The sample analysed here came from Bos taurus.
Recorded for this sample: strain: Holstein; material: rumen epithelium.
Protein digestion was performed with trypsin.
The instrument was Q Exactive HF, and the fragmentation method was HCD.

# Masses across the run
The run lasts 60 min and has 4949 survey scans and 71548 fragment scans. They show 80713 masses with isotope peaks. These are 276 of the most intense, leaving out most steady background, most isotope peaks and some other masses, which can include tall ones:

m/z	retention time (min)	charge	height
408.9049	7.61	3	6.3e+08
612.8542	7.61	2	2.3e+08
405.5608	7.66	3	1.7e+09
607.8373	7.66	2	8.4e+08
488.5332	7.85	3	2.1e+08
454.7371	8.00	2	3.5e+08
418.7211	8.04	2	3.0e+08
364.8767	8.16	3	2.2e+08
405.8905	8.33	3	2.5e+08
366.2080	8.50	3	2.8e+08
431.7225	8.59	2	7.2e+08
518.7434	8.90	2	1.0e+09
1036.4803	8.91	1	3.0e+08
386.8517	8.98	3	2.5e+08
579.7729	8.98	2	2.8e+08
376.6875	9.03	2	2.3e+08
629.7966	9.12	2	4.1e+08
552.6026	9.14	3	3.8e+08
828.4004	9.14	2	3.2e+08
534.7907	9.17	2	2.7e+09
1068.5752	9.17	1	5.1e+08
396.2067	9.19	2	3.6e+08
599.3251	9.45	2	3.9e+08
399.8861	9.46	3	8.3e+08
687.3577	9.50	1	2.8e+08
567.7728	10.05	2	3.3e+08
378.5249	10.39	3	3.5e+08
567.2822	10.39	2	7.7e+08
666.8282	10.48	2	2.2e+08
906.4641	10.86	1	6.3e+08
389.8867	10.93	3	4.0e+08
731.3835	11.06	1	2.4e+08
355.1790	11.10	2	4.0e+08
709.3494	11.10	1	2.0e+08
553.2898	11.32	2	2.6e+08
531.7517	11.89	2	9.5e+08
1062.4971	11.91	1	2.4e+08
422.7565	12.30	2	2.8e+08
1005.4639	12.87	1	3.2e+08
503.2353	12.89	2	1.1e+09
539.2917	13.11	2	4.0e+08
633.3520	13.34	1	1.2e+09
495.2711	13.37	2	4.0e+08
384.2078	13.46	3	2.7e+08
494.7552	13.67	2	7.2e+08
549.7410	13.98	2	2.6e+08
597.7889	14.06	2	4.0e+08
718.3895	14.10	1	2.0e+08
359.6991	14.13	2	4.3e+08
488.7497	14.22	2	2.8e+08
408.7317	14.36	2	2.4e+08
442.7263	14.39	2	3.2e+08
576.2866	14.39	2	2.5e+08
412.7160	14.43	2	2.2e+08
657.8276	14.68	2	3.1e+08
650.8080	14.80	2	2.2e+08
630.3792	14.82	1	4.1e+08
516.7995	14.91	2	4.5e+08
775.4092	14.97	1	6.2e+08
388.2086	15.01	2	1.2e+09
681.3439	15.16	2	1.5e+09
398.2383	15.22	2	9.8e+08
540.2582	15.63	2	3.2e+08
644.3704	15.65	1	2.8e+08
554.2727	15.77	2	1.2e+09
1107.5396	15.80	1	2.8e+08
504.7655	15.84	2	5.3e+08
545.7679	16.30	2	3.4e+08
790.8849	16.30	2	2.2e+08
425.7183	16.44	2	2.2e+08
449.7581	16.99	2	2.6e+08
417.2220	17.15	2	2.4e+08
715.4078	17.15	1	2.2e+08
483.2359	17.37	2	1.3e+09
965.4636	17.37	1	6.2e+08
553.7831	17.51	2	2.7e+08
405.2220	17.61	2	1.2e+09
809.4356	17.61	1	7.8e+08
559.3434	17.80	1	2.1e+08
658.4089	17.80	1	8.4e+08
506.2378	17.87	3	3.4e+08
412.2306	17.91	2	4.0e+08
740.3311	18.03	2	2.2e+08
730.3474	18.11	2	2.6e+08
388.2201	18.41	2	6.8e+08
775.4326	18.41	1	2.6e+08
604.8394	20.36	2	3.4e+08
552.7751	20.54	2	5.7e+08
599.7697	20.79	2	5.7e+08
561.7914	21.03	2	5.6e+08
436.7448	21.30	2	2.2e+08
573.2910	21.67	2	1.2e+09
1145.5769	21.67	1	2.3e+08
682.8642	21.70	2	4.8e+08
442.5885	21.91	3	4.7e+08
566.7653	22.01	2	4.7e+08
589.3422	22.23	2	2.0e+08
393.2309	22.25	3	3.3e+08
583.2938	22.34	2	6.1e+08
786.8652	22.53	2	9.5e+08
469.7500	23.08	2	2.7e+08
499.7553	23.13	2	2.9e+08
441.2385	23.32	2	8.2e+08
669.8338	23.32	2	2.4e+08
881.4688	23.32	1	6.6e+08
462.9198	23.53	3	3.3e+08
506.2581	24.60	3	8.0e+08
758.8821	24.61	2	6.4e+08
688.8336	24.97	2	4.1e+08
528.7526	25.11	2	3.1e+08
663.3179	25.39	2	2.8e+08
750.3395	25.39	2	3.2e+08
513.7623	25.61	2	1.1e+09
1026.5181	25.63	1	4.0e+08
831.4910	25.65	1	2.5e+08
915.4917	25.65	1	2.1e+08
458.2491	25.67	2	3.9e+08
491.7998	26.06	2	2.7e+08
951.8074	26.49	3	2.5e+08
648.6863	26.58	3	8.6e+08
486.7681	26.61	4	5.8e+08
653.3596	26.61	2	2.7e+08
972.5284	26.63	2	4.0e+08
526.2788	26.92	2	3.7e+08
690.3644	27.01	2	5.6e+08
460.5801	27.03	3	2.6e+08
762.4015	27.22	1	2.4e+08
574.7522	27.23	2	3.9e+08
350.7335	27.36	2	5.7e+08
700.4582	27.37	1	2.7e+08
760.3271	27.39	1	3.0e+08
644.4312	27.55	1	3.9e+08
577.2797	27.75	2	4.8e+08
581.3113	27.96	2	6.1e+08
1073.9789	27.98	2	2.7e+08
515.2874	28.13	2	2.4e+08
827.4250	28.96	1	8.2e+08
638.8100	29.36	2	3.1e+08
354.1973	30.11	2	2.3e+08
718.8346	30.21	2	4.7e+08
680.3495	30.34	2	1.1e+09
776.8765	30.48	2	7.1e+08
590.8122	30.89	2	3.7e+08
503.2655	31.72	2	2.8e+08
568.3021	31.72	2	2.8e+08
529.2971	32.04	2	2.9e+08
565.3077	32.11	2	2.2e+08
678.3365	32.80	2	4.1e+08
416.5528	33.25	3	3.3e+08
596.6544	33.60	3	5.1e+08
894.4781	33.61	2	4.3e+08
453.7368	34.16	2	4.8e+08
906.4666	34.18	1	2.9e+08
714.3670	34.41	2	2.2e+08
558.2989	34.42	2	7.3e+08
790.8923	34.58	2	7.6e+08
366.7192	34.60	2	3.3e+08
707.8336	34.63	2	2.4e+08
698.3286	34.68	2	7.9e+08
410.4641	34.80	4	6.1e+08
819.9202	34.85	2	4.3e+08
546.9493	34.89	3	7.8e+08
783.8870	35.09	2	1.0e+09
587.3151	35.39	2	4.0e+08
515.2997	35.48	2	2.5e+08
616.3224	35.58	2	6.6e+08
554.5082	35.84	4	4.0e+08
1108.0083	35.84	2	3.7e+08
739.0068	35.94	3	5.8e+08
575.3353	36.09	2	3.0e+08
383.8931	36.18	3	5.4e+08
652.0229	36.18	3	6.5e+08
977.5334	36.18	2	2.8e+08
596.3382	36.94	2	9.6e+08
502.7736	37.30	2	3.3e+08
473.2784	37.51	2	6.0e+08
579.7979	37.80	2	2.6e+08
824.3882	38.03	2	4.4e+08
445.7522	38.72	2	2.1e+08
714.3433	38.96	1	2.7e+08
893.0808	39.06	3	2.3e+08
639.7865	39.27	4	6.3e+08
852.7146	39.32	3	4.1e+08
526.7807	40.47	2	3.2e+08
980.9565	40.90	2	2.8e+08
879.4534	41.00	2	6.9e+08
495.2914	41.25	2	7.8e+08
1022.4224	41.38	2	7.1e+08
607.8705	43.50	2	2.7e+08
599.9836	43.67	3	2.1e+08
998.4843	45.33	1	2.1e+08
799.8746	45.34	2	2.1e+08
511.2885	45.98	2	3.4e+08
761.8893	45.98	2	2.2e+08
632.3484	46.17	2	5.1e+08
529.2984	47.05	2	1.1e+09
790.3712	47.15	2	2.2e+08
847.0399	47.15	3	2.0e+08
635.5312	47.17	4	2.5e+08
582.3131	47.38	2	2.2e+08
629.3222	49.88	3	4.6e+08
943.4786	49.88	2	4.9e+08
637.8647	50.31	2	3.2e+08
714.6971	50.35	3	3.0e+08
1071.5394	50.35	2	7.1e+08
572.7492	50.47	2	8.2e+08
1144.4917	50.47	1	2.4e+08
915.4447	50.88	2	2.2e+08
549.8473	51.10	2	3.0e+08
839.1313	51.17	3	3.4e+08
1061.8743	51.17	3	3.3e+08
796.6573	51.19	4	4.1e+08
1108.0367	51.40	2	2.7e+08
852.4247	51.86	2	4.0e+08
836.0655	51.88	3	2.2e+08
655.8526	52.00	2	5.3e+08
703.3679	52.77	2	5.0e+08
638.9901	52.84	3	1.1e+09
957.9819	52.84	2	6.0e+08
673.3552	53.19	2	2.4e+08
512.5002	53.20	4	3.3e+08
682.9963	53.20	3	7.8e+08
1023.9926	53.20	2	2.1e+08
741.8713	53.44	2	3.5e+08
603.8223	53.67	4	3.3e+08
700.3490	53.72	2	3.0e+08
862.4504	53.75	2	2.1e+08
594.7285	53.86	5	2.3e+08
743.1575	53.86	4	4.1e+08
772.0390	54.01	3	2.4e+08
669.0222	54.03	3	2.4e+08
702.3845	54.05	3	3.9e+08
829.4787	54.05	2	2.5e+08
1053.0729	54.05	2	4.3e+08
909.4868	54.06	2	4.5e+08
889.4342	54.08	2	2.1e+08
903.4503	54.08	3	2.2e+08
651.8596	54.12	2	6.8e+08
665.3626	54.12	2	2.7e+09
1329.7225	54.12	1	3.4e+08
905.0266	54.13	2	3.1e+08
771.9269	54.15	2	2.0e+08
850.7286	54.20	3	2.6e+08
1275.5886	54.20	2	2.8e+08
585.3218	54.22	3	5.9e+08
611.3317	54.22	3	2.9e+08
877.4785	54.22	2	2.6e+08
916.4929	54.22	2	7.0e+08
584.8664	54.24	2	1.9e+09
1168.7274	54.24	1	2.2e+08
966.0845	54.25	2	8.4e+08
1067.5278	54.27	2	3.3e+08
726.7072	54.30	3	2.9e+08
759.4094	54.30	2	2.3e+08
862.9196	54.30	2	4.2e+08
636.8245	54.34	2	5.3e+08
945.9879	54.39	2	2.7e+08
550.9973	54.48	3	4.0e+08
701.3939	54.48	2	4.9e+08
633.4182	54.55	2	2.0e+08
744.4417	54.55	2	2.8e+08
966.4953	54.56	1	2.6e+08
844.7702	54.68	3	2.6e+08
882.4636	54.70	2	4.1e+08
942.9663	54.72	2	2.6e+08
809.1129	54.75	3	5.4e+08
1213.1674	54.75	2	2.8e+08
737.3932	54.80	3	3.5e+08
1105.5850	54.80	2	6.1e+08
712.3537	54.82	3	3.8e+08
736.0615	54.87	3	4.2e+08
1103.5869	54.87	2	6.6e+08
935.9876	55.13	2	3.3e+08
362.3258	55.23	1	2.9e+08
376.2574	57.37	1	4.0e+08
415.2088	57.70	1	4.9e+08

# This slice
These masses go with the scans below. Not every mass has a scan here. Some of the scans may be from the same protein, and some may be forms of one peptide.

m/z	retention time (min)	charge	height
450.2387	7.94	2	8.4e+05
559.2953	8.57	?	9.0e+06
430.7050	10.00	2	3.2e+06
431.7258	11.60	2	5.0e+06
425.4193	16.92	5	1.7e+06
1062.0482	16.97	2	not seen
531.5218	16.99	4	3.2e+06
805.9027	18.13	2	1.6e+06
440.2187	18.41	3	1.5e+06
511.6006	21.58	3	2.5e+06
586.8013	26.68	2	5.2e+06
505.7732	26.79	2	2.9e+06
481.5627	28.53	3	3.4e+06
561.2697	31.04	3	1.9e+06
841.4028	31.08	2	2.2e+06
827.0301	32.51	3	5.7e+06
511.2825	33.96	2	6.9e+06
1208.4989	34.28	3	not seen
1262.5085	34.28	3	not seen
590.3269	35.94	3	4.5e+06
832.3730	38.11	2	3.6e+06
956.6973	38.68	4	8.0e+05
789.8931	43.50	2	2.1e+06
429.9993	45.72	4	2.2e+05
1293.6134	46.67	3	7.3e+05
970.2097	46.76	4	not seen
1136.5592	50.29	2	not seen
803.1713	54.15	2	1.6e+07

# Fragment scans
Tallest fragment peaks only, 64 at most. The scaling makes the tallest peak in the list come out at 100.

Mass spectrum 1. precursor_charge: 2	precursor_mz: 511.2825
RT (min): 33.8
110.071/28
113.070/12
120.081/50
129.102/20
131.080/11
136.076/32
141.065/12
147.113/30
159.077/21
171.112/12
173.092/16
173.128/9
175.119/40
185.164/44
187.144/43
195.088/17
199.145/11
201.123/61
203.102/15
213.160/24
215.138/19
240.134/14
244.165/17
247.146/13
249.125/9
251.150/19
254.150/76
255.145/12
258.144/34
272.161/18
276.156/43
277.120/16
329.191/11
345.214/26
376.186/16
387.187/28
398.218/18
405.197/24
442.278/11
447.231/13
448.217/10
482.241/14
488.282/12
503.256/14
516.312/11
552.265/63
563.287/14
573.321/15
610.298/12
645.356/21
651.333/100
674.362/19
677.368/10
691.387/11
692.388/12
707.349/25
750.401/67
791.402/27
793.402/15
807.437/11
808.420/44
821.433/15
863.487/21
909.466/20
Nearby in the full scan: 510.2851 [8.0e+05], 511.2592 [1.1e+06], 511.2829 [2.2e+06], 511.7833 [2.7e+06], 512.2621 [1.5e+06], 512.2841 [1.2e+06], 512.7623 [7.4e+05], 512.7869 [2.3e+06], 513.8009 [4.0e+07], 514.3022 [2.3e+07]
Matches:
- GTLVVFEEK, probability 99%
Source protein: Zinc finger protein 185 with LIM domain (ZNF185, A0A3Q1MPD6)
Annotated peaks: 651.333 is y5, 254.150 is b3-H2O, 750.401 is y6, 552.265 is y4, 120.081 is F immonium, 185.164 is int. LV-CO, 276.156 is y2, 187.144 is int. TL-CO, 258.144 is y2-H2O, 147.113 is y1, 387.187 is y3-H2O, 405.197 is y3, 213.160 is int. LV, 863.487 is y7, 159.077 is b2, 129.102 is y1-H2O, 215.138 is int. TL, 272.161 is b3, 244.165 is a3, 277.120 is int. FE, 376.186 is int. VFE, 247.146 is int. VF, 141.065 is b2-H2O, 131.080 is a2, 199.145 is int. VV, 249.125 is int. FE-CO

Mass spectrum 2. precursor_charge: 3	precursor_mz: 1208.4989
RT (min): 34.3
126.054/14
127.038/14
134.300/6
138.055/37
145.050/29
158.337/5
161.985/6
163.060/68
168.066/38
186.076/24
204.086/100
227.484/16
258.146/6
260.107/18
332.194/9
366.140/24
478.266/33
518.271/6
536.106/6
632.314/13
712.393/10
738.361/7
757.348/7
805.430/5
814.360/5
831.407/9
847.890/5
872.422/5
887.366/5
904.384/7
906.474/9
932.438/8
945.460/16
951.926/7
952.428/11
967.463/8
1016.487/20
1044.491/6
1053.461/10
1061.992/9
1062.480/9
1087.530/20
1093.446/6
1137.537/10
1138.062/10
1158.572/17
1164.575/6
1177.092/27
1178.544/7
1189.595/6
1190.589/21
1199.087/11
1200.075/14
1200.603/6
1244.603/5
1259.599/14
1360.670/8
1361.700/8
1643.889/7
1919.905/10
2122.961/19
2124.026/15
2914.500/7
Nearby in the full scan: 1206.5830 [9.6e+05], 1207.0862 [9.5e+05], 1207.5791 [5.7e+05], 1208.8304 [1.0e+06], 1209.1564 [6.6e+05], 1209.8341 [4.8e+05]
Matches:
- MQWN(+1702.58)TTAAANAQNWANK selected as M+1, probability 90%
Source protein: Cysteine-rich secretory protein 2 (CRISP3, Q3ZCL0)
Annotated peaks: 204.086 is oxonium HexNAc, 168.066 is oxonium HexNAc-2H2O, 138.055 is oxonium HexNAc fragment, 366.140 is oxonium HexHexNAc, 186.076 is oxonium HexNAc-H2O, 1016.487 is y9, 1087.530 is y10, 2122.961 is Y1, 260.107 is b2, 1158.572 is y11, 945.460 is y8, 1259.599 is y12, 632.314 is y5, 1919.905 is Y0, 1061.992 is Y1++, 831.407 is y7, 332.194 is y3, 1360.670 is y13, 904.384 is b8, 518.271 is y4, 887.366 is b8-NH3

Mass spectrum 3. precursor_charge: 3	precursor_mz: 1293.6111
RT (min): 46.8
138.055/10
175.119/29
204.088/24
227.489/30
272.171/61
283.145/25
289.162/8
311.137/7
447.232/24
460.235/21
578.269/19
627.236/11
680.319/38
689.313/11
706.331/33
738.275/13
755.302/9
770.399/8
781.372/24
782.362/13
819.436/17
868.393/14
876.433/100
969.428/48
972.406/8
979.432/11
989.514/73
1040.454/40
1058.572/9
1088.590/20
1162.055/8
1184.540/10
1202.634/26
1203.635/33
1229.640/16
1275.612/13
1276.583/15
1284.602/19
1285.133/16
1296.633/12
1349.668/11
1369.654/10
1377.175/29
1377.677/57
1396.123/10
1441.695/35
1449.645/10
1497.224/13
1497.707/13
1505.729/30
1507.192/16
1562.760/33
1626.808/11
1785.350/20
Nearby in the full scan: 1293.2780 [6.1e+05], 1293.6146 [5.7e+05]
Matches:
- YFSDNQLQEGKN(+0.98)VIGLQMGTNRGASQAGMTGYGMPR selected as M+1, probability 40%
- YFSDNQLQEGKNVIGLQMGTN(+0.98)RGASQAGMTGYGMPR selected as M+1, probability 30%
- YFSDNQLQEGKNVIGLQMGTNRGASQ(+0.98)AGMTGYGMPR selected as M+1, probability 10%
- YFSDNQLQEGKNVIGLQ(+0.98)MGTNRGASQAGMTGYGMPR selected as M+1, probability 10%
Source protein: Transgelin-2 (TAGLN2, Q5E9F5)
Annotated peaks for the leading candidate: 272.171 is y2, 1377.677 is y27++ 13C, 969.428 is y9, 1040.454 is y10, 680.319 is y6, 1441.695 is y28++, 1505.729 is y29++, 175.119 is y1, 1377.175 is y27++, 283.145 is a2, 781.372 is y7, 460.235 is y4, 1284.602 is y25++, 868.393 is b7, 1497.224 is y29-NH3++, 1275.612 is y25-H2O++, 738.275 is b6-NH3, 627.236 is b5, 979.432 is b8-NH3, 755.302 is b6, 311.137 is b2

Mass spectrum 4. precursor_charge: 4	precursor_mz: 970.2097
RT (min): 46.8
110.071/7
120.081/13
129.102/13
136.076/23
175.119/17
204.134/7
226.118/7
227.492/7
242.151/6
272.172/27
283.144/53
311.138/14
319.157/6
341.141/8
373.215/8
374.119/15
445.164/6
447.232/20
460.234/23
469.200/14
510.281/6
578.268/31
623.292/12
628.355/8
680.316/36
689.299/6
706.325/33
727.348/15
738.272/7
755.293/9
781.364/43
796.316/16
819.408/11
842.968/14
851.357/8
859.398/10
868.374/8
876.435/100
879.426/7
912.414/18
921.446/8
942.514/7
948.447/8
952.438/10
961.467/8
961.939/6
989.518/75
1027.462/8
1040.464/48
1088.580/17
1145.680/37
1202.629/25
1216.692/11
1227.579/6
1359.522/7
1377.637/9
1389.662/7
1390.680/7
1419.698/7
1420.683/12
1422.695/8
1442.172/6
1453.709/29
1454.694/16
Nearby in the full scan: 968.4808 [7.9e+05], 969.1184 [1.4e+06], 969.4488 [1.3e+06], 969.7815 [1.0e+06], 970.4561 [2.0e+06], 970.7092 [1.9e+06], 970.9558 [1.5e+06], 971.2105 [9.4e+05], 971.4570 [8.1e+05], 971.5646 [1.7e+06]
Matches:
- YFSDNQLQEGKNVIGLQMGTNRGASQAGMTGYGMPR selected as M+1, probability 75%
- YFSDNQLQEGKNVIGLQMGTN(+0.98)RGASQAGMTGYGMPR, probability 5%
A deamidated peptide is hard to tell from a heavier isotope of the unmodified one.
Source protein: Transgelin-2 (TAGLN2, Q5E9F5), if the peptide is right
Annotated peaks for the leading candidate: 283.144 is a2, 1040.464 is y10, 781.364 is y7, 680.316 is y6, 272.172 is y2, 136.076 is Y immonium, 460.234 is y4, 912.414 is y8, 175.119 is y1, 1454.694 is b27++, 311.138 is b2, 120.081 is F immonium, 623.292 is y5, 755.293 is b6, 868.374 is b7, 1027.462 is y20-NH3++, 851.357 is b7-NH3, 738.272 is b6-NH3, 445.164 is int. SDNQ

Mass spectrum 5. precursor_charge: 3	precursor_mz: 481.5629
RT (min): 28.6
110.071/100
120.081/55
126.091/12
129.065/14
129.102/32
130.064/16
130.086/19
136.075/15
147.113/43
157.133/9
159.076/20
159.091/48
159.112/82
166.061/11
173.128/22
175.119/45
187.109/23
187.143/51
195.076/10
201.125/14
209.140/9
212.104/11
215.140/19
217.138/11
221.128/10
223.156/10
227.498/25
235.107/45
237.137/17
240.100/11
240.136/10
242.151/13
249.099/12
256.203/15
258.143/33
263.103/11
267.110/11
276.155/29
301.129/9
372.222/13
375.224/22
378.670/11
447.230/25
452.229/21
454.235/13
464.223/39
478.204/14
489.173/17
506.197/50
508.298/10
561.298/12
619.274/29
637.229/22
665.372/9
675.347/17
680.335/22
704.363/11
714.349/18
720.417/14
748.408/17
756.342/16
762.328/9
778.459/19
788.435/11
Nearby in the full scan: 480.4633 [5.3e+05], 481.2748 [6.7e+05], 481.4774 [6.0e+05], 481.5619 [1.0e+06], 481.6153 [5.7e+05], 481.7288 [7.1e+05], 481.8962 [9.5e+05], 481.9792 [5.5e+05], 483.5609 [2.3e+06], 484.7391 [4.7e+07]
Matches:
- EQEHMINWVEK, probability 99%
Source protein: ATP synthase peripheral stalk subunit b, mitochondrial (ATP5PB, P13619)
Annotated peaks: 110.071 is H immonium, 506.197 is b4-H2O, 159.091 is W immonium, 147.113 is y1, 258.143 is y2-H2O, 129.102 is y1-H2O, 276.155 is y2, 375.224 is y3, 130.086 is y1-NH3, 675.347 is y5, 561.298 is y4, 240.100 is b2-H2O, 788.435 is y6

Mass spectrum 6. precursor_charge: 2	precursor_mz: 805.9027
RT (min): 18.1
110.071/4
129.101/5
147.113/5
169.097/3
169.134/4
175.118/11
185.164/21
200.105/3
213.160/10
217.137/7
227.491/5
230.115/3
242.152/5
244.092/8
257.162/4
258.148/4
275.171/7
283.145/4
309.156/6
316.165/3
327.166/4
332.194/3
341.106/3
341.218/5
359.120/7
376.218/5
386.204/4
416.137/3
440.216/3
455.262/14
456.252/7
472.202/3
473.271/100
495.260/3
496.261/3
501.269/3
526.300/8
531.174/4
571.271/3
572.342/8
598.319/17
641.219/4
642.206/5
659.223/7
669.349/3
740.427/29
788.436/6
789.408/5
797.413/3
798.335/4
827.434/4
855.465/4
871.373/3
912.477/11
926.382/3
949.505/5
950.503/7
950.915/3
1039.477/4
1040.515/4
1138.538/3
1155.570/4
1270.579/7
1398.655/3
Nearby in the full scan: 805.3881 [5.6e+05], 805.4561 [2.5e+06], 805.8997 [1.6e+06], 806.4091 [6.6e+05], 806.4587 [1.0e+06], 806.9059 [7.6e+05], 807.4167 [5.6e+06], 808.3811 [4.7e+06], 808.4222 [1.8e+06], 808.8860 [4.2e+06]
Matches:
- VLQDDQGDPAVPTQK, probability 99%
Source protein: Zinc finger protein 185 with LIM domain (ZNF185, A0A3Q1MPD6)
Annotated peaks: 473.271 is y4, 740.427 is y7, 185.164 is a2, 455.262 is y4-H2O, 912.477 is y9, 213.160 is b2, 244.092 is int. QD, 572.342 is y5, 275.171 is y2, 1270.579 is y12, 359.120 is int. QDD, 456.252 is b4, 309.156 is int. PTQ-H2O, 376.218 is y3, 147.113 is y1, 129.101 is y1-H2O, 341.218 is b3, 1039.477 is b10, 258.148 is y2-NH3, 1155.570 is y11, 327.166 is int. PTQ, 257.162 is y2-H2O, 855.465 is y8, 1398.655 is y13, 571.271 is b5, 169.097 is int. PA, 871.373 is b8, 230.115 is int. TQ, 472.202 is int. LQDD, 1138.538 is b11

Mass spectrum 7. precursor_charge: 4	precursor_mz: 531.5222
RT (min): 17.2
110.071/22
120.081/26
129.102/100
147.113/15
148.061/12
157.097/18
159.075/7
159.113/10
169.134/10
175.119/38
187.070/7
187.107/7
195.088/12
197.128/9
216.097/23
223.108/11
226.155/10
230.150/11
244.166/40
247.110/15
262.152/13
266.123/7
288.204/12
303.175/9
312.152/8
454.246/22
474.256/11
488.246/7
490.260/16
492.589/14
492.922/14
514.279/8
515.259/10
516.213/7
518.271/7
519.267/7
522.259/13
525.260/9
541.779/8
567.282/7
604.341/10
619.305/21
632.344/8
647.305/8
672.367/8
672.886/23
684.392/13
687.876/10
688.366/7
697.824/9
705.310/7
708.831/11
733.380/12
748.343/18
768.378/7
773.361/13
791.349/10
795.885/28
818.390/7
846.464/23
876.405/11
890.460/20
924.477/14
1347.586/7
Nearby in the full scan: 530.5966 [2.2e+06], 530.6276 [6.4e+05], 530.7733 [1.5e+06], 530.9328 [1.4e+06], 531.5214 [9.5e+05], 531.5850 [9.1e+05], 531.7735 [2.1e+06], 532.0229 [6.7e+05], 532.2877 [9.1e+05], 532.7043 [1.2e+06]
Matches:
- GVFTKPVDSSSQPHQHFPK, probability 90%
Source protein: Zinc finger protein 185 with LIM domain (ZNF185, A0A3Q1MPD6)
Annotated peaks: 129.102 is a2, 244.166 is y2, 795.885 is y14++, 120.081 is F immonium, 110.071 is H immonium, 890.460 is y7, 157.097 is b2, 147.113 is y1, 226.155 is y2-H2O, 697.824 is y12++, 647.305 is int. PHQHF

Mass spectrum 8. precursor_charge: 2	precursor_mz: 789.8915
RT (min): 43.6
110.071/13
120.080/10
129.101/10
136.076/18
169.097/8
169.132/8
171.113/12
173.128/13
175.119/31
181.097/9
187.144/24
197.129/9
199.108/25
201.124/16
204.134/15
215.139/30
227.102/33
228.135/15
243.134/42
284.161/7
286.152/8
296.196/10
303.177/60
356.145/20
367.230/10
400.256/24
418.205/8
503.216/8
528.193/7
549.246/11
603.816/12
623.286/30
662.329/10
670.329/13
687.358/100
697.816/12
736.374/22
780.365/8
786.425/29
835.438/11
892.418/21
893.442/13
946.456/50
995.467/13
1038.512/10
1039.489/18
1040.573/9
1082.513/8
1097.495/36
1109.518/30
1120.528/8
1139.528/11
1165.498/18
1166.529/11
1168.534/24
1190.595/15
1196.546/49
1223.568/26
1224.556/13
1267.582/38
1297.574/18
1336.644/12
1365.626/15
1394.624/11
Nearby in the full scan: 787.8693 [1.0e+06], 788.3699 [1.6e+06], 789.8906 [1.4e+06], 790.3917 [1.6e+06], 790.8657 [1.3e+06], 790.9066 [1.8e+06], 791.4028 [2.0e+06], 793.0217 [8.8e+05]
Matches:
- LELNYC(+57.02)VPMGVQR, probability 99%
Source protein: Sorting and assembly machinery component 50 homolog (SAMM50, Q2HJ55)
Annotated peaks: 687.358 is y6, 303.177 is y2, 946.456 is y8, 243.134 is b2, 175.119 is y1, 215.139 is a2, 1109.518 is y9, 786.425 is y7, 1223.568 is y10, 892.418 is b7, 136.076 is Y immonium, 670.329 is y6-NH3, 1336.644 is y11, 286.152 is y2-NH3

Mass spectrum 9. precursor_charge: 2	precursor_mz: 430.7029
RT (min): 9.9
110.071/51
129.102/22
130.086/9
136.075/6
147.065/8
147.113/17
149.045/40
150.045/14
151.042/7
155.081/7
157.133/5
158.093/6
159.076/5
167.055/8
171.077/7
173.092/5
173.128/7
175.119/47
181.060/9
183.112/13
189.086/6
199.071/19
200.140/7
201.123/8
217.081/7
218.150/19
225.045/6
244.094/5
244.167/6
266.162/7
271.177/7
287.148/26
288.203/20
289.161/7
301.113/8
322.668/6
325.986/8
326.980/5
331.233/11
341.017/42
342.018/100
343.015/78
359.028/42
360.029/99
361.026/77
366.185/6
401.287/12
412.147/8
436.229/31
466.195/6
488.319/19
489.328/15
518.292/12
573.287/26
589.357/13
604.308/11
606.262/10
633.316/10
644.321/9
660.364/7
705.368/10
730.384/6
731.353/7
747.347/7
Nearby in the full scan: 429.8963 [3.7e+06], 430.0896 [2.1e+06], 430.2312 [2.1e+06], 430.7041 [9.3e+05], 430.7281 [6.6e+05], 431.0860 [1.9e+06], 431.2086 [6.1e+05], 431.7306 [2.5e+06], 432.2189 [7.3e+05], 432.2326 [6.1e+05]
Matches:
- (+42.01)-SSAHFNR, probability 99%
Source protein: Calponin-1 (CNN1, Q2HJ38)
Annotated peaks: 110.071 is H immonium, 175.119 is y1, 436.229 is y3, 287.148 is y4++, 573.287 is y4, 199.071 is b2-H2O, 644.321 is y5, 731.353 is y6, 217.081 is b2, 289.161 is y2, 366.185 is y6++, 158.093 is y1-NH3, 189.086 is a2, 322.668 is y5++

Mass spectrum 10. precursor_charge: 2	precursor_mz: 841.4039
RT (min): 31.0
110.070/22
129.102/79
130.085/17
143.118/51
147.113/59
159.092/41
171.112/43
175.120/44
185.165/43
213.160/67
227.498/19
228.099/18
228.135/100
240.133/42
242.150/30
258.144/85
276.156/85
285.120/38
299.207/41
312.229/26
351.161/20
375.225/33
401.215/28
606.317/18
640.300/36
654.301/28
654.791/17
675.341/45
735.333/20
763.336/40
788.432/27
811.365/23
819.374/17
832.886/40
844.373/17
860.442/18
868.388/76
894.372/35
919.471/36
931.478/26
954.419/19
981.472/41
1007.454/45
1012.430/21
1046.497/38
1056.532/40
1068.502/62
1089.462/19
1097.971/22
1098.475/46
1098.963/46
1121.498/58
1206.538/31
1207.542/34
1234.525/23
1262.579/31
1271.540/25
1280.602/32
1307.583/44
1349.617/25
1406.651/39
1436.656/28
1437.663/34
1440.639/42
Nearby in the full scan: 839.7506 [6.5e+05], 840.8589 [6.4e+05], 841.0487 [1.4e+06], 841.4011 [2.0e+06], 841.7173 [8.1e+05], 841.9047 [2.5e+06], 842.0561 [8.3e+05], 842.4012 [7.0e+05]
Against scan 5, the neutral mass is about 239.13 Da heavier. The peaks in common include scan 5's y1, y2, y3, y5 and y6.
Matches:
- (-17.03)-QKEQEHMINWVEK, probability 99%
Source protein: ATP synthase peripheral stalk subunit b, mitochondrial (ATP5PB, P13619)
Annotated peaks: 276.156 is y2, 258.144 is y2-H2O, 129.102 is y1-H2O, 147.113 is y1, 1121.498 is b9, 1007.454 is b8, 675.341 is y5, 1307.583 is b10, 240.133 is b2, 159.092 is W immonium, 763.336 is b6, 832.886 is precursor-NH3++, 1056.532 is y8, 1406.651 is b11, 919.471 is y7, 894.372 is b7, 375.225 is y3, 654.301 is b10++, 788.432 is y6, 110.070 is H immonium, 351.161 is b3-H2O, 130.085 is y1-NH3

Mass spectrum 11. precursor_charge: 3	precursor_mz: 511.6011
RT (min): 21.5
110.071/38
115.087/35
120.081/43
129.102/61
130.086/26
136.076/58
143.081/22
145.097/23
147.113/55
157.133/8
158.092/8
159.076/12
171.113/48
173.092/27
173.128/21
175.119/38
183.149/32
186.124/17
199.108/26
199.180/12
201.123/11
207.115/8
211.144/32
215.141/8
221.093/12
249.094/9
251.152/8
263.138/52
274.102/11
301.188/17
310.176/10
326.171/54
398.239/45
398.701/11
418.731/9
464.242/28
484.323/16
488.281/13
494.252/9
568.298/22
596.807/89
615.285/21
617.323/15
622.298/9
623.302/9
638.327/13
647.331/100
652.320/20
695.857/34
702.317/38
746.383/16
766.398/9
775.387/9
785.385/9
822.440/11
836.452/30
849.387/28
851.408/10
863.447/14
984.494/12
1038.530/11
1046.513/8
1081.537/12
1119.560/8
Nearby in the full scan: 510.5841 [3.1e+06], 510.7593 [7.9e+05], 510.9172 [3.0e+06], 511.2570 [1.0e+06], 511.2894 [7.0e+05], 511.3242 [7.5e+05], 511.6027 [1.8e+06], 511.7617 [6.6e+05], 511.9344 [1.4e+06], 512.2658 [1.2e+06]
Matches:
- AAPTGPPRPFSSGYK, probability 99%
Source protein: Zinc finger protein 185 with LIM domain (ZNF185, A0A3Q1MPD6)
Annotated peaks: 647.331 is y12++, 596.807 is y11++, 129.102 is y1-H2O, 136.076 is Y immonium, 147.113 is y1, 120.081 is F immonium, 115.087 is a2, 695.857 is y13++, 464.242 is y13+++, 130.086 is y1-NH3, 143.081 is b2, 568.298 is y10++, 638.327 is y12-H2O++, 1038.530 is y9, 310.176 is y2, 785.385 is y7

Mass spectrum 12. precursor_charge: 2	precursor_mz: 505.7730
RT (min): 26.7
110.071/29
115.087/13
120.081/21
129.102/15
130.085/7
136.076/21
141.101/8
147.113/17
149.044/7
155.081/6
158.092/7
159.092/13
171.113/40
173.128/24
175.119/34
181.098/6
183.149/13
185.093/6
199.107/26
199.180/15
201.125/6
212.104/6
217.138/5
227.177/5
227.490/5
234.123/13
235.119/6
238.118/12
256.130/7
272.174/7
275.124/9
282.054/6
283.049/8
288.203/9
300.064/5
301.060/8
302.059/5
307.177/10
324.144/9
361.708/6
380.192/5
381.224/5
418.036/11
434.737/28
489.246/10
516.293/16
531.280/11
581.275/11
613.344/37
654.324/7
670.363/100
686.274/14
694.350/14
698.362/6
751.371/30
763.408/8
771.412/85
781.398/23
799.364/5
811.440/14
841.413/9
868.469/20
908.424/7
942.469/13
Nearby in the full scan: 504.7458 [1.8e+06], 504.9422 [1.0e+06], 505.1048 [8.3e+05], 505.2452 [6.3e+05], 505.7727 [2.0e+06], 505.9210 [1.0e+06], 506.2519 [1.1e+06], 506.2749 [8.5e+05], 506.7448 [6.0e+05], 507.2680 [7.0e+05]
Relative to scan 11, the neutral mass is about 522.25 Da lighter. Shifted by that mass, divided by the ion's charge: scan 11's y9 to 516.293 (y4 here), y10++ to 307.177 (y5++ here), y13++ to 434.737 (y8++ here).
Matches:
- AAPTGPPRPF, probability 99%
Source protein: Zinc finger protein 185 with LIM domain (ZNF185, A0A3Q1MPD6)
Annotated peaks: 670.363 is y6, 771.412 is y7, 613.344 is y5, 434.737 is y8++, 120.081 is F immonium, 868.469 is y8, 516.293 is y4, 115.087 is a2, 238.118 is int. PTG-H2O, 307.177 is y5++, 256.130 is int. PTG, 380.192 is b5-H2O

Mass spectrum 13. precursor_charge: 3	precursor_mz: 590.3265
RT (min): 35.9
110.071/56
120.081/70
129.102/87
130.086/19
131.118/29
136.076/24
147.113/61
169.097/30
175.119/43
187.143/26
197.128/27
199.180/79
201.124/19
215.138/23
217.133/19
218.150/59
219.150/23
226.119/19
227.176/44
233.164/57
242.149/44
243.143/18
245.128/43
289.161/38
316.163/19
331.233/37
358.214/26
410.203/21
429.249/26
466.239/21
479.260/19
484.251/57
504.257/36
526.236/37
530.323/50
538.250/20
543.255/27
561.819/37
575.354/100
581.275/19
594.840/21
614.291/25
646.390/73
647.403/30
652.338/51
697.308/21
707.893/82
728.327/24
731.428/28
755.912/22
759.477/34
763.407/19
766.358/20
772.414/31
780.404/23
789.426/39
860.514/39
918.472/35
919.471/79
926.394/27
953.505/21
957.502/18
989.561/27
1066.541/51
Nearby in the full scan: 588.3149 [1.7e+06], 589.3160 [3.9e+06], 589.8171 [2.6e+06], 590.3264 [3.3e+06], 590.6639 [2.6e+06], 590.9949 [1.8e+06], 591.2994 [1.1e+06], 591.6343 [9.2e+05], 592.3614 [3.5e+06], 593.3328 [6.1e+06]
Matches:
- KNPGSPAQETLAPFIAK, probability 99%
Source protein: Zinc finger protein 185 with LIM domain (ZNF185, A0A3Q1MPD6)
Annotated peaks: 575.354 is y5, 129.102 is y1-H2O, 646.390 is y6, 120.081 is F immonium, 147.113 is y1, 218.150 is y2, 484.251 is b5, 652.338 is b7, 860.514 is y8, 331.233 is y3, 759.477 is y7, 989.561 is y9, 429.249 is int. LAPF, 358.214 is int. PFI, 780.404 is b8, 594.840 is y11++, 466.239 is b5-H2O, 410.203 is int. PGSPA, 201.124 is y2-NH3, 316.163 is int. APF, 130.086 is y1-NH3, 226.119 is b2-NH3, 243.143 is b2

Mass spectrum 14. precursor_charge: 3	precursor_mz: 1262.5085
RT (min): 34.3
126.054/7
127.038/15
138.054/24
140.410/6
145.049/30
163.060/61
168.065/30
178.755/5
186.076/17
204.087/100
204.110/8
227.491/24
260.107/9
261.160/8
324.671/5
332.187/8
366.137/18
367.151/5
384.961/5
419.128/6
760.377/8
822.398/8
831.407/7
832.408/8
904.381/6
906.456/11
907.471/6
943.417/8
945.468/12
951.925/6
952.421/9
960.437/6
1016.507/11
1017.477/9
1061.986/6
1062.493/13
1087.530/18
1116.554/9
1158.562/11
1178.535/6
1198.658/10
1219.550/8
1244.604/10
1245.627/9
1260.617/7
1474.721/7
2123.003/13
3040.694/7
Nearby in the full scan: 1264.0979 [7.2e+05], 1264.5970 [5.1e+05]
Matches:
- MQWN(+1864.63)TTAAANAQNWANK selected as M+1, probability 90%
Source protein: Cysteine-rich secretory protein 2 (CRISP3, Q3ZCL0)
Annotated peaks: 204.087 is oxonium HexNAc, 168.065 is oxonium HexNAc-2H2O, 138.054 is oxonium HexNAc fragment, 366.137 is oxonium HexHexNAc, 1087.530 is y10, 186.076 is oxonium HexNAc-H2O, 2123.003 is Y1, 1062.493 is Y1++ 13C, 945.468 is y8, 1158.562 is y11, 1016.507 is y9, 260.107 is b2, 261.160 is y2, 332.187 is y3, 822.398 is y15-NH3++, 832.408 is y7 13C, 760.377 is y6, 831.407 is y7, 1474.721 is y14, 960.437 is Y0++, 904.381 is b8, 1061.986 is Y1++

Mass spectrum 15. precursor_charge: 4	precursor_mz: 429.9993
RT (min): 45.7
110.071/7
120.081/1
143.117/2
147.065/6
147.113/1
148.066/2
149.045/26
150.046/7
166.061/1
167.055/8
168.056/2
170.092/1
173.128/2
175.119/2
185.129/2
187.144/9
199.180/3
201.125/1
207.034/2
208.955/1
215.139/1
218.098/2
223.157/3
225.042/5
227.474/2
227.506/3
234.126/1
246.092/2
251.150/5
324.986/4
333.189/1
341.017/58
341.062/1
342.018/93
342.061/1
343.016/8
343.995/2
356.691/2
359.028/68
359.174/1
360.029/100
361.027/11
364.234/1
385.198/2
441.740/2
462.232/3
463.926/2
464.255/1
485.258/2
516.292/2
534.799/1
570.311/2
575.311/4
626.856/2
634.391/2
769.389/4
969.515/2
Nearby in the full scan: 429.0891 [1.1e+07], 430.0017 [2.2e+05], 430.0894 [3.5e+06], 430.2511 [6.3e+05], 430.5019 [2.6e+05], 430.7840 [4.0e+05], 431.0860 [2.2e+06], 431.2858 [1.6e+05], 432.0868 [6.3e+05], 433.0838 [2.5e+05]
Matches:
- TLLHLAVSLGHLESAR, probability 90%
Source protein: Ankyrin repeat domain 13A (ANKRD13A, F1N545)
Annotated peaks: 187.144 is a2, 110.071 is H immonium, 575.311 is y5, 769.389 is y7, 462.232 is y4, 969.515 is y9, 485.258 is y9++, 570.311 is y11++, 175.119 is y1, 385.198 is y7++, 463.926 is y13+++, 626.856 is y12++, 356.691 is y6++, 441.740 is y8++, 534.799 is y10++, 333.189 is y3, 215.139 is b2

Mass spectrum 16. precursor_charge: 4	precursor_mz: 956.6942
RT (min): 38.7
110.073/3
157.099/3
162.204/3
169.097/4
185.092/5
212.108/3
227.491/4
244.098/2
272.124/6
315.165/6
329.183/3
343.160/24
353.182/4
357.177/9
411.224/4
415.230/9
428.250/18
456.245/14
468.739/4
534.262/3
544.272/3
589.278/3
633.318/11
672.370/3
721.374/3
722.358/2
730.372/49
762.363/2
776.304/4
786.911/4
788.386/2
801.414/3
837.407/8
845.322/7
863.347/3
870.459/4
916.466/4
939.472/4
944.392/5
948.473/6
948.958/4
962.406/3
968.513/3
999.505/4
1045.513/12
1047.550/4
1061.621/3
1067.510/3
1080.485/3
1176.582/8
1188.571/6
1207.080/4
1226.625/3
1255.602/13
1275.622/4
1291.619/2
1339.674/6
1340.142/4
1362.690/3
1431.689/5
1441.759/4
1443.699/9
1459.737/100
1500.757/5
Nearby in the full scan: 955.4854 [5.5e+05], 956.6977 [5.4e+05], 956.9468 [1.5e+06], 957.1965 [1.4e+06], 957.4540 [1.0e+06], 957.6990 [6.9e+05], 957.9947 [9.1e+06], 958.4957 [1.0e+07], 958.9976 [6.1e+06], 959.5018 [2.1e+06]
Matches:
- NPSSC(+57.02)MVSVPSPAPPEQHPIHMPASPSELEPNSTSK, probability 90%
Source protein: Zinc finger protein 185 with LIM domain (ZNF185, A0A3Q1MPD6)
Annotated peaks: 343.160 is int. ASPS, 1255.602 is y23++, 633.318 is y6, 1443.699 is y14, 837.407 is y23+++, 845.322 is b8-H2O, 272.124 is int. PSS, 1339.674 is y25++, 1188.571 is y11, 944.392 is b9-H2O, 1431.689 is y27++, 776.304 is b7, 353.182 is int. PSPA, 1275.622 is y12, 1207.080 is y22++, 589.278 is int. PPEQH, 962.406 is b9, 863.347 is b8, 110.073 is H immonium, 722.358 is y14++, 762.363 is y7

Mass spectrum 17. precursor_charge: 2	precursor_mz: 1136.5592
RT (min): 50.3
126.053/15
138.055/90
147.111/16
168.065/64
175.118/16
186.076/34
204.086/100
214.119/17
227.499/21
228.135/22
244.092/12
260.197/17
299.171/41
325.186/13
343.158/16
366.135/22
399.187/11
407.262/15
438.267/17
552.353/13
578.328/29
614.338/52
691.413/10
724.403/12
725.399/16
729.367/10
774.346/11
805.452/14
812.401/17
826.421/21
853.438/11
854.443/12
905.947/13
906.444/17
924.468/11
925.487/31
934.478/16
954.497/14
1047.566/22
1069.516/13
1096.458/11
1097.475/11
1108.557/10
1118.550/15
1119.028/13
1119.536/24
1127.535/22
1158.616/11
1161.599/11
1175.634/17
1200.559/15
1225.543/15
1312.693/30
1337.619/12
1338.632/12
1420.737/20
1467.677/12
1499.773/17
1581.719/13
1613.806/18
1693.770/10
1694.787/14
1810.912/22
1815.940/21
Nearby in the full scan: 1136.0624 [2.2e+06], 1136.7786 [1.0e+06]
Matches:
- VNESTQNWHQLENIGNFIK selected as M+1, probability 40%
- VNESTQN(+0.98)WHQLENIGNFIK, probability 40%
A deamidated peptide is hard to tell from a heavier isotope of the unmodified one.
Source protein: Calponin-1 (CNN1, Q2HJ38), if the peptide is right
Annotated peaks for the leading candidate: 1312.693 is y11, 578.328 is y5, 1047.566 is y9, 1127.535 is precursor-NH3++, 1175.634 is y10, 214.119 is b2, 260.197 is y2, 147.111 is y1, 934.478 is y8, 343.158 is b3, 407.262 is y3, 805.452 is y7, 1694.787 is b14 13C, 1338.632 is b11 13C, 1337.619 is b11, 1158.616 is y10-NH3, 1096.458 is b9, 691.413 is y6, 1693.770 is b14

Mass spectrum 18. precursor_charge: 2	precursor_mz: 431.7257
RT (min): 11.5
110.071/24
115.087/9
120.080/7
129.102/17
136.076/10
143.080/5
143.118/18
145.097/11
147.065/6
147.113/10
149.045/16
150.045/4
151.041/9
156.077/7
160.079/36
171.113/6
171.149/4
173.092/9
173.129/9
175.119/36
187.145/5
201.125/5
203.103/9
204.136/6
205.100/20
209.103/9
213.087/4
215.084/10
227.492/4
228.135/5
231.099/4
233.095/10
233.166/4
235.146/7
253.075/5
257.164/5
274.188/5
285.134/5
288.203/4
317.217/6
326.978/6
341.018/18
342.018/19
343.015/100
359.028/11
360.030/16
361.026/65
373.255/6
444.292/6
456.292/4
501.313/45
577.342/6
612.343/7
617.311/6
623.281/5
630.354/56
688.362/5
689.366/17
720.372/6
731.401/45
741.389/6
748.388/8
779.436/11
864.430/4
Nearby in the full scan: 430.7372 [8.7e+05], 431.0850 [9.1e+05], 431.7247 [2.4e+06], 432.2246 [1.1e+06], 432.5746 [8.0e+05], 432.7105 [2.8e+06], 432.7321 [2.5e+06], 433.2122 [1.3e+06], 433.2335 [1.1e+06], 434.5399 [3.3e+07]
Matches:
- MTEGAVVR, probability 99%
Source protein: Galectin-4 (LGALS4, Q3T0D6)
Annotated peaks: 630.354 is y6, 731.401 is y7, 501.313 is y5, 175.119 is y1, 205.100 is a2, 233.095 is b2, 215.084 is b2-H2O, 612.343 is y6-H2O, 444.292 is y4, 373.255 is y3, 274.188 is y2, 257.164 is y2-NH3, 228.135 is int. GAV

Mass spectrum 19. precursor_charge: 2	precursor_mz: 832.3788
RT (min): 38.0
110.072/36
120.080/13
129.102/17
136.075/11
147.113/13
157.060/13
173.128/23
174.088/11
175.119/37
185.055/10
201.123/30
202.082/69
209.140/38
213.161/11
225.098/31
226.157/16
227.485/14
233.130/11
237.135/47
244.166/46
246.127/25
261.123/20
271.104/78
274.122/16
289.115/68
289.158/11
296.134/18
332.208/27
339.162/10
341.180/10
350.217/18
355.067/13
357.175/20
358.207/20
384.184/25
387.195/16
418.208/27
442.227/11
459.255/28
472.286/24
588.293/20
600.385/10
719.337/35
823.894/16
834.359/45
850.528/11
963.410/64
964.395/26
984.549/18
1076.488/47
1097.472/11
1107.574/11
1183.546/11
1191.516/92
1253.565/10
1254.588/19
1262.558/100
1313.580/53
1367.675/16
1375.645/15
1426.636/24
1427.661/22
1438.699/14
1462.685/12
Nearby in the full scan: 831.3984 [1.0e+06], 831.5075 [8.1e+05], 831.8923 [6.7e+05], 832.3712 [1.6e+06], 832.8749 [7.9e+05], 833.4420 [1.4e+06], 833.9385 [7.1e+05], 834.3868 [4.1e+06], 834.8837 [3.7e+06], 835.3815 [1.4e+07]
Matches:
- SNSLADLEDMETNPK, probability 99%
Source protein: Zinc finger protein 185 with LIM domain (ZNF185, A0A3Q1MPD6)
Annotated peaks: 1262.558 is y11, 1191.516 is y10, 271.104 is b3-H2O, 202.082 is b2, 289.115 is b3, 963.410 is y8, 1076.488 is y9, 244.166 is y2, 834.359 is y7, 719.337 is y6, 201.123 is int. SL, 459.255 is y4, 384.184 is b4-H2O, 173.128 is int. SL-CO, 358.207 is y3, 261.123 is a3, 588.293 is y5, 129.102 is y1-H2O, 226.157 is y2-H2O, 1375.645 is y12, 147.113 is y1, 1462.685 is y13, 442.227 is y4-NH3, 174.088 is a2, 185.055 is b2-NH3, 341.180 is y3-NH3

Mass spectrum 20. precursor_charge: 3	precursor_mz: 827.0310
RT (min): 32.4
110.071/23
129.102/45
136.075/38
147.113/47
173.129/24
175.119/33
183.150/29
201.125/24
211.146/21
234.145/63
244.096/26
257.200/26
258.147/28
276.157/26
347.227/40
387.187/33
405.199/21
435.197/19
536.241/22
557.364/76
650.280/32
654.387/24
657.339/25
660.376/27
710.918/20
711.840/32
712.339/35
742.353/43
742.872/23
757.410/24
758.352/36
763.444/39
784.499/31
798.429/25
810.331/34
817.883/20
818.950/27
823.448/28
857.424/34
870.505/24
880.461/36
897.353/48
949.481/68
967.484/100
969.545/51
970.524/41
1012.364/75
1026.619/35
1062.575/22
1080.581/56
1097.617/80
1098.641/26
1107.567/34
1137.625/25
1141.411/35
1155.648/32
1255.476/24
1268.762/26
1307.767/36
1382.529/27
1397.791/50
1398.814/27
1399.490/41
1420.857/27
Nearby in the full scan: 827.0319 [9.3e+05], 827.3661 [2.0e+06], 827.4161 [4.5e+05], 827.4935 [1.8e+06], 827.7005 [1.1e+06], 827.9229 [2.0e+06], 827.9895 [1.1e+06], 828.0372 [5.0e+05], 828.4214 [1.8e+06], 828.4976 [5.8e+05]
Matches:
- KPLSSFYGSIGSNEDSC(+57.02)NMEEK, probability 99%
Source protein: Zinc finger protein 185 with LIM domain (ZNF185, A0A3Q1MPD6)
Annotated peaks: 967.484 is b9, 1012.364 is y8, 949.481 is b9-H2O, 1080.581 is b10, 897.353 is y7, 147.113 is y1, 129.102 is y1-H2O, 1399.490 is y12, 136.075 is Y immonium, 880.461 is b8, 1141.411 is y9, 387.187 is y3-H2O, 650.280 is y5, 258.147 is y2-H2O, 823.448 is b7, 660.376 is b6, 276.157 is y2, 1255.476 is y10, 536.241 is y4, 1062.575 is b10-H2O, 405.199 is y3

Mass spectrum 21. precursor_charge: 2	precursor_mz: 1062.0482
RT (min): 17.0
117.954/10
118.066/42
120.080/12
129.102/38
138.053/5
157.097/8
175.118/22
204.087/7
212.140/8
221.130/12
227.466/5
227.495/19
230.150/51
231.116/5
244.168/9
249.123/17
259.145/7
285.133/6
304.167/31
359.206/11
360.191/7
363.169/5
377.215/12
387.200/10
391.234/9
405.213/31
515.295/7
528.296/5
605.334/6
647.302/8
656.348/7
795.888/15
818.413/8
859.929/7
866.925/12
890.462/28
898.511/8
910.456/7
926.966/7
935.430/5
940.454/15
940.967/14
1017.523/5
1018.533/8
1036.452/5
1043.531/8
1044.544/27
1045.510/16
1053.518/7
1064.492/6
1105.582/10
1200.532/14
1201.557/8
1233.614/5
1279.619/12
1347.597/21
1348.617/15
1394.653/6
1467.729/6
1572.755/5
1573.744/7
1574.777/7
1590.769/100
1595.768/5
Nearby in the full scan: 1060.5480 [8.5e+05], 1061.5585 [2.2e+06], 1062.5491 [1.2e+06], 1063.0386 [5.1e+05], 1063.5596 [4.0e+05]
Same neutral mass as scan 7, at another charge and at about the same time. Shared peaks include that scan's b2, y2, y7 and y14++.
Matches:
- GVFTKPVDSSSQPHQHFPK, probability 90%
Source protein: Zinc finger protein 185 with LIM domain (ZNF185, A0A3Q1MPD6)
Annotated peaks: 1590.769 is y14, 230.150 is int. TK, 129.102 is a2, 405.213 is b4, 304.167 is b3, 890.462 is y7, 249.123 is int. FT, 795.888 is y14++, 940.454 is b17++, 1279.619 is y11, 221.130 is int. FT-CO, 120.080 is F immonium, 866.925 is b16++, 387.200 is b4-H2O, 244.168 is y2, 391.234 is y3, 647.302 is int. PHQHF, 157.097 is b2, 1018.533 is b10, 212.140 is int. TK-H2O, 859.929 is y15++, 656.348 is y5, 910.456 is y16++, 1573.744 is y14-NH3, 1053.518 is precursor-NH3++, 515.295 is b5-H2O, 1467.729 is b14, 1394.653 is y12, 285.133 is int. HF, 528.296 is y4, 1572.755 is y14-H2O, 1233.614 is b12, 1595.768 is b15

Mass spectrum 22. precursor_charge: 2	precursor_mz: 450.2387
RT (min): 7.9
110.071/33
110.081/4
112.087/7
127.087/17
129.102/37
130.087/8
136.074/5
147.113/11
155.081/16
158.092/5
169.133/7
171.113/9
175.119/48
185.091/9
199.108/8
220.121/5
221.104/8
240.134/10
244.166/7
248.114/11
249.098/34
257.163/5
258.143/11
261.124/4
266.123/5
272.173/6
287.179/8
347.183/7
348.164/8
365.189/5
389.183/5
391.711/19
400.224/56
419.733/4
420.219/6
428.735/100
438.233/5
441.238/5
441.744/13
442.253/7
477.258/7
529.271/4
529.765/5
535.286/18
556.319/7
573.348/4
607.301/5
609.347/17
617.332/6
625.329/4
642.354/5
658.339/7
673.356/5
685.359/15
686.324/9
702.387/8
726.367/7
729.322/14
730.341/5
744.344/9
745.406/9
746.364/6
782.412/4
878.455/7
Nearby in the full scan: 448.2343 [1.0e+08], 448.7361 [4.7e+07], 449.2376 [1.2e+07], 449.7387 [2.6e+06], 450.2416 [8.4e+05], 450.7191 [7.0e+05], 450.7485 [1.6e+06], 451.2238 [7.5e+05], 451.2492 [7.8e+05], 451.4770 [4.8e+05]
Matches:
- QHVPYQK, probability 99%
Source protein: Cysteine-rich secretory protein 2 (CRISP3, Q3ZCL0)
Annotated peaks: 129.102 is y1-H2O, 249.098 is b2-NH3, 110.071 is H immonium, 535.286 is y4, 258.143 is y2-NH3, 147.113 is y1, 248.114 is b2-H2O, 348.164 is b3-NH3, 130.087 is y1-NH3, 347.183 is b3-H2O, 617.332 is y5-NH3, 266.123 is b2, 365.189 is b3, 438.233 is y3, 441.238 is precursor-H2O++, 607.301 is b5-H2O, 389.183 is int. PYQ, 136.074 is Y immonium

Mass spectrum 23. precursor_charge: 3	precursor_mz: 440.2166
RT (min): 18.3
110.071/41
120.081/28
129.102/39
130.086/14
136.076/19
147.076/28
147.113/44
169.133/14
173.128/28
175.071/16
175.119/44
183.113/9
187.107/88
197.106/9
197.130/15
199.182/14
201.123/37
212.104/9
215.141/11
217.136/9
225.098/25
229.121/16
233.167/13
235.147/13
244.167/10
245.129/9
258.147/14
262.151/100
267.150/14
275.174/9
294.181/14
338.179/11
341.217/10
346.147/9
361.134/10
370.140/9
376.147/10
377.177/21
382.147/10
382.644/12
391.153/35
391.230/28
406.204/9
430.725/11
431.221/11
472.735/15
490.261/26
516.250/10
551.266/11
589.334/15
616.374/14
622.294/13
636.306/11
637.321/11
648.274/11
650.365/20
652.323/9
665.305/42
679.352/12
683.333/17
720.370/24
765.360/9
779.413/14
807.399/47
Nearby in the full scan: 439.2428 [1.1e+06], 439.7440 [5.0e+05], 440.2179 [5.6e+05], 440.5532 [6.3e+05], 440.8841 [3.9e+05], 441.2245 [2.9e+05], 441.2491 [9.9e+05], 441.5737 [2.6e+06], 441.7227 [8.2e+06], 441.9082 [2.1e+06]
Matches:
- SSLSHSMVIDSR, probability 99%
Source protein: Sorting and assembly machinery component 50 homolog (SAMM50, Q2HJ55)
Annotated peaks: 262.151 is y2, 807.399 is y7, 175.119 is y1, 110.071 is H immonium, 147.076 is a2, 490.261 is y4, 720.370 is y6, 377.177 is y3, 175.071 is b2, 589.334 is y5, 472.735 is y8++, 516.250 is y9++

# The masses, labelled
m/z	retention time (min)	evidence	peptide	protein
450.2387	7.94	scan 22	QHVPYQK	CRISP3
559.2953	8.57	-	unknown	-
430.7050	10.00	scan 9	(+42.01)-SSAHFNR	CNN1
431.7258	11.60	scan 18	MTEGAVVR	LGALS4
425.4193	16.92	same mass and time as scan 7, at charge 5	GVFTKPVDSSSQPHQHFPK	ZNF185
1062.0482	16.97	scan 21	GVFTKPVDSSSQPHQHFPK	ZNF185
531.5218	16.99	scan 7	GVFTKPVDSSSQPHQHFPK	ZNF185
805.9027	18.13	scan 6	VLQDDQGDPAVPTQK	ZNF185
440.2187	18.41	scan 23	SSLSHSMVIDSR	SAMM50
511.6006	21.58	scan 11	AAPTGPPRPFSSGYK	ZNF185
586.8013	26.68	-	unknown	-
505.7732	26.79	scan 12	AAPTGPPRPF	ZNF185
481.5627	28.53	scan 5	EQEHMINWVEK	ATP5PB
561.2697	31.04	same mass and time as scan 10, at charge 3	(-17.03)-QKEQEHMINWVEK	ATP5PB
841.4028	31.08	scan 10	(-17.03)-QKEQEHMINWVEK	ATP5PB
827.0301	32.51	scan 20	KPLSSFYGSIGSNEDSC(+57.02)NMEEK	ZNF185
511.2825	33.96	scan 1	GTLVVFEEK	ZNF185
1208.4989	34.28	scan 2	MQWN(+1702.58)TTAAANAQNWANK selected as M+1	CRISP3
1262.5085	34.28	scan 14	MQWN(+1864.63)TTAAANAQNWANK selected as M+1	CRISP3
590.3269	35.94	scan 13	KNPGSPAQETLAPFIAK	ZNF185
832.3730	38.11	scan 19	SNSLADLEDMETNPK	ZNF185
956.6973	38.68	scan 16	NPSSC(+57.02)MVSVPSPAPPEQHPIHMPASPSELEPNSTSK	ZNF185
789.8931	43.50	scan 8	LELNYC(+57.02)VPMGVQR	SAMM50
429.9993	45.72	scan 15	TLLHLAVSLGHLESAR	ANKRD13A
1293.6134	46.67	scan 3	YFSDNQLQEGKN(+0.98)VIGLQMGTNRGASQAGMTGYGMPR selected as M+1 (uncertain)	TAGLN2
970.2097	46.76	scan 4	YFSDNQLQEGKNVIGLQMGTNRGASQAGMTGYGMPR selected as M+1 (uncertain)	TAGLN2, if the peptide is right
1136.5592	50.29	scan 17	VNESTQNWHQLENIGNFIK selected as M+1 (only a guess)	CNN1, if the peptide is right
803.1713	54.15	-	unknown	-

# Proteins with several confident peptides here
- Scans 1, 6, 7, 11, 12, 13, 16, 19, 20 and 21: 9 peptides of Zinc finger protein 185 with LIM domain (ZNF185, A0A3Q1MPD6). These scans cover residues 93-111, 125-139, 202-218, 388-411, 427-441, 536-571 and 589-610 of its 687 residues.
- Scans 2, 14 and 22: 2 peptides of Cysteine-rich secretory protein 2 (CRISP3, Q3ZCL0). These scans cover residues 62-78 and 180-186 of its 244 residues.
- Scans 5 and 10: 2 peptides of ATP synthase peripheral stalk subunit b, mitochondrial (ATP5PB, P13619). These scans cover residues 209-221 of its 256 residues.
- Scans 8 and 23: 2 peptides of Sorting and assembly machinery component 50 homolog (SAMM50, Q2HJ55). These scans cover residues 256-267 and 440-452 of its 469 residues.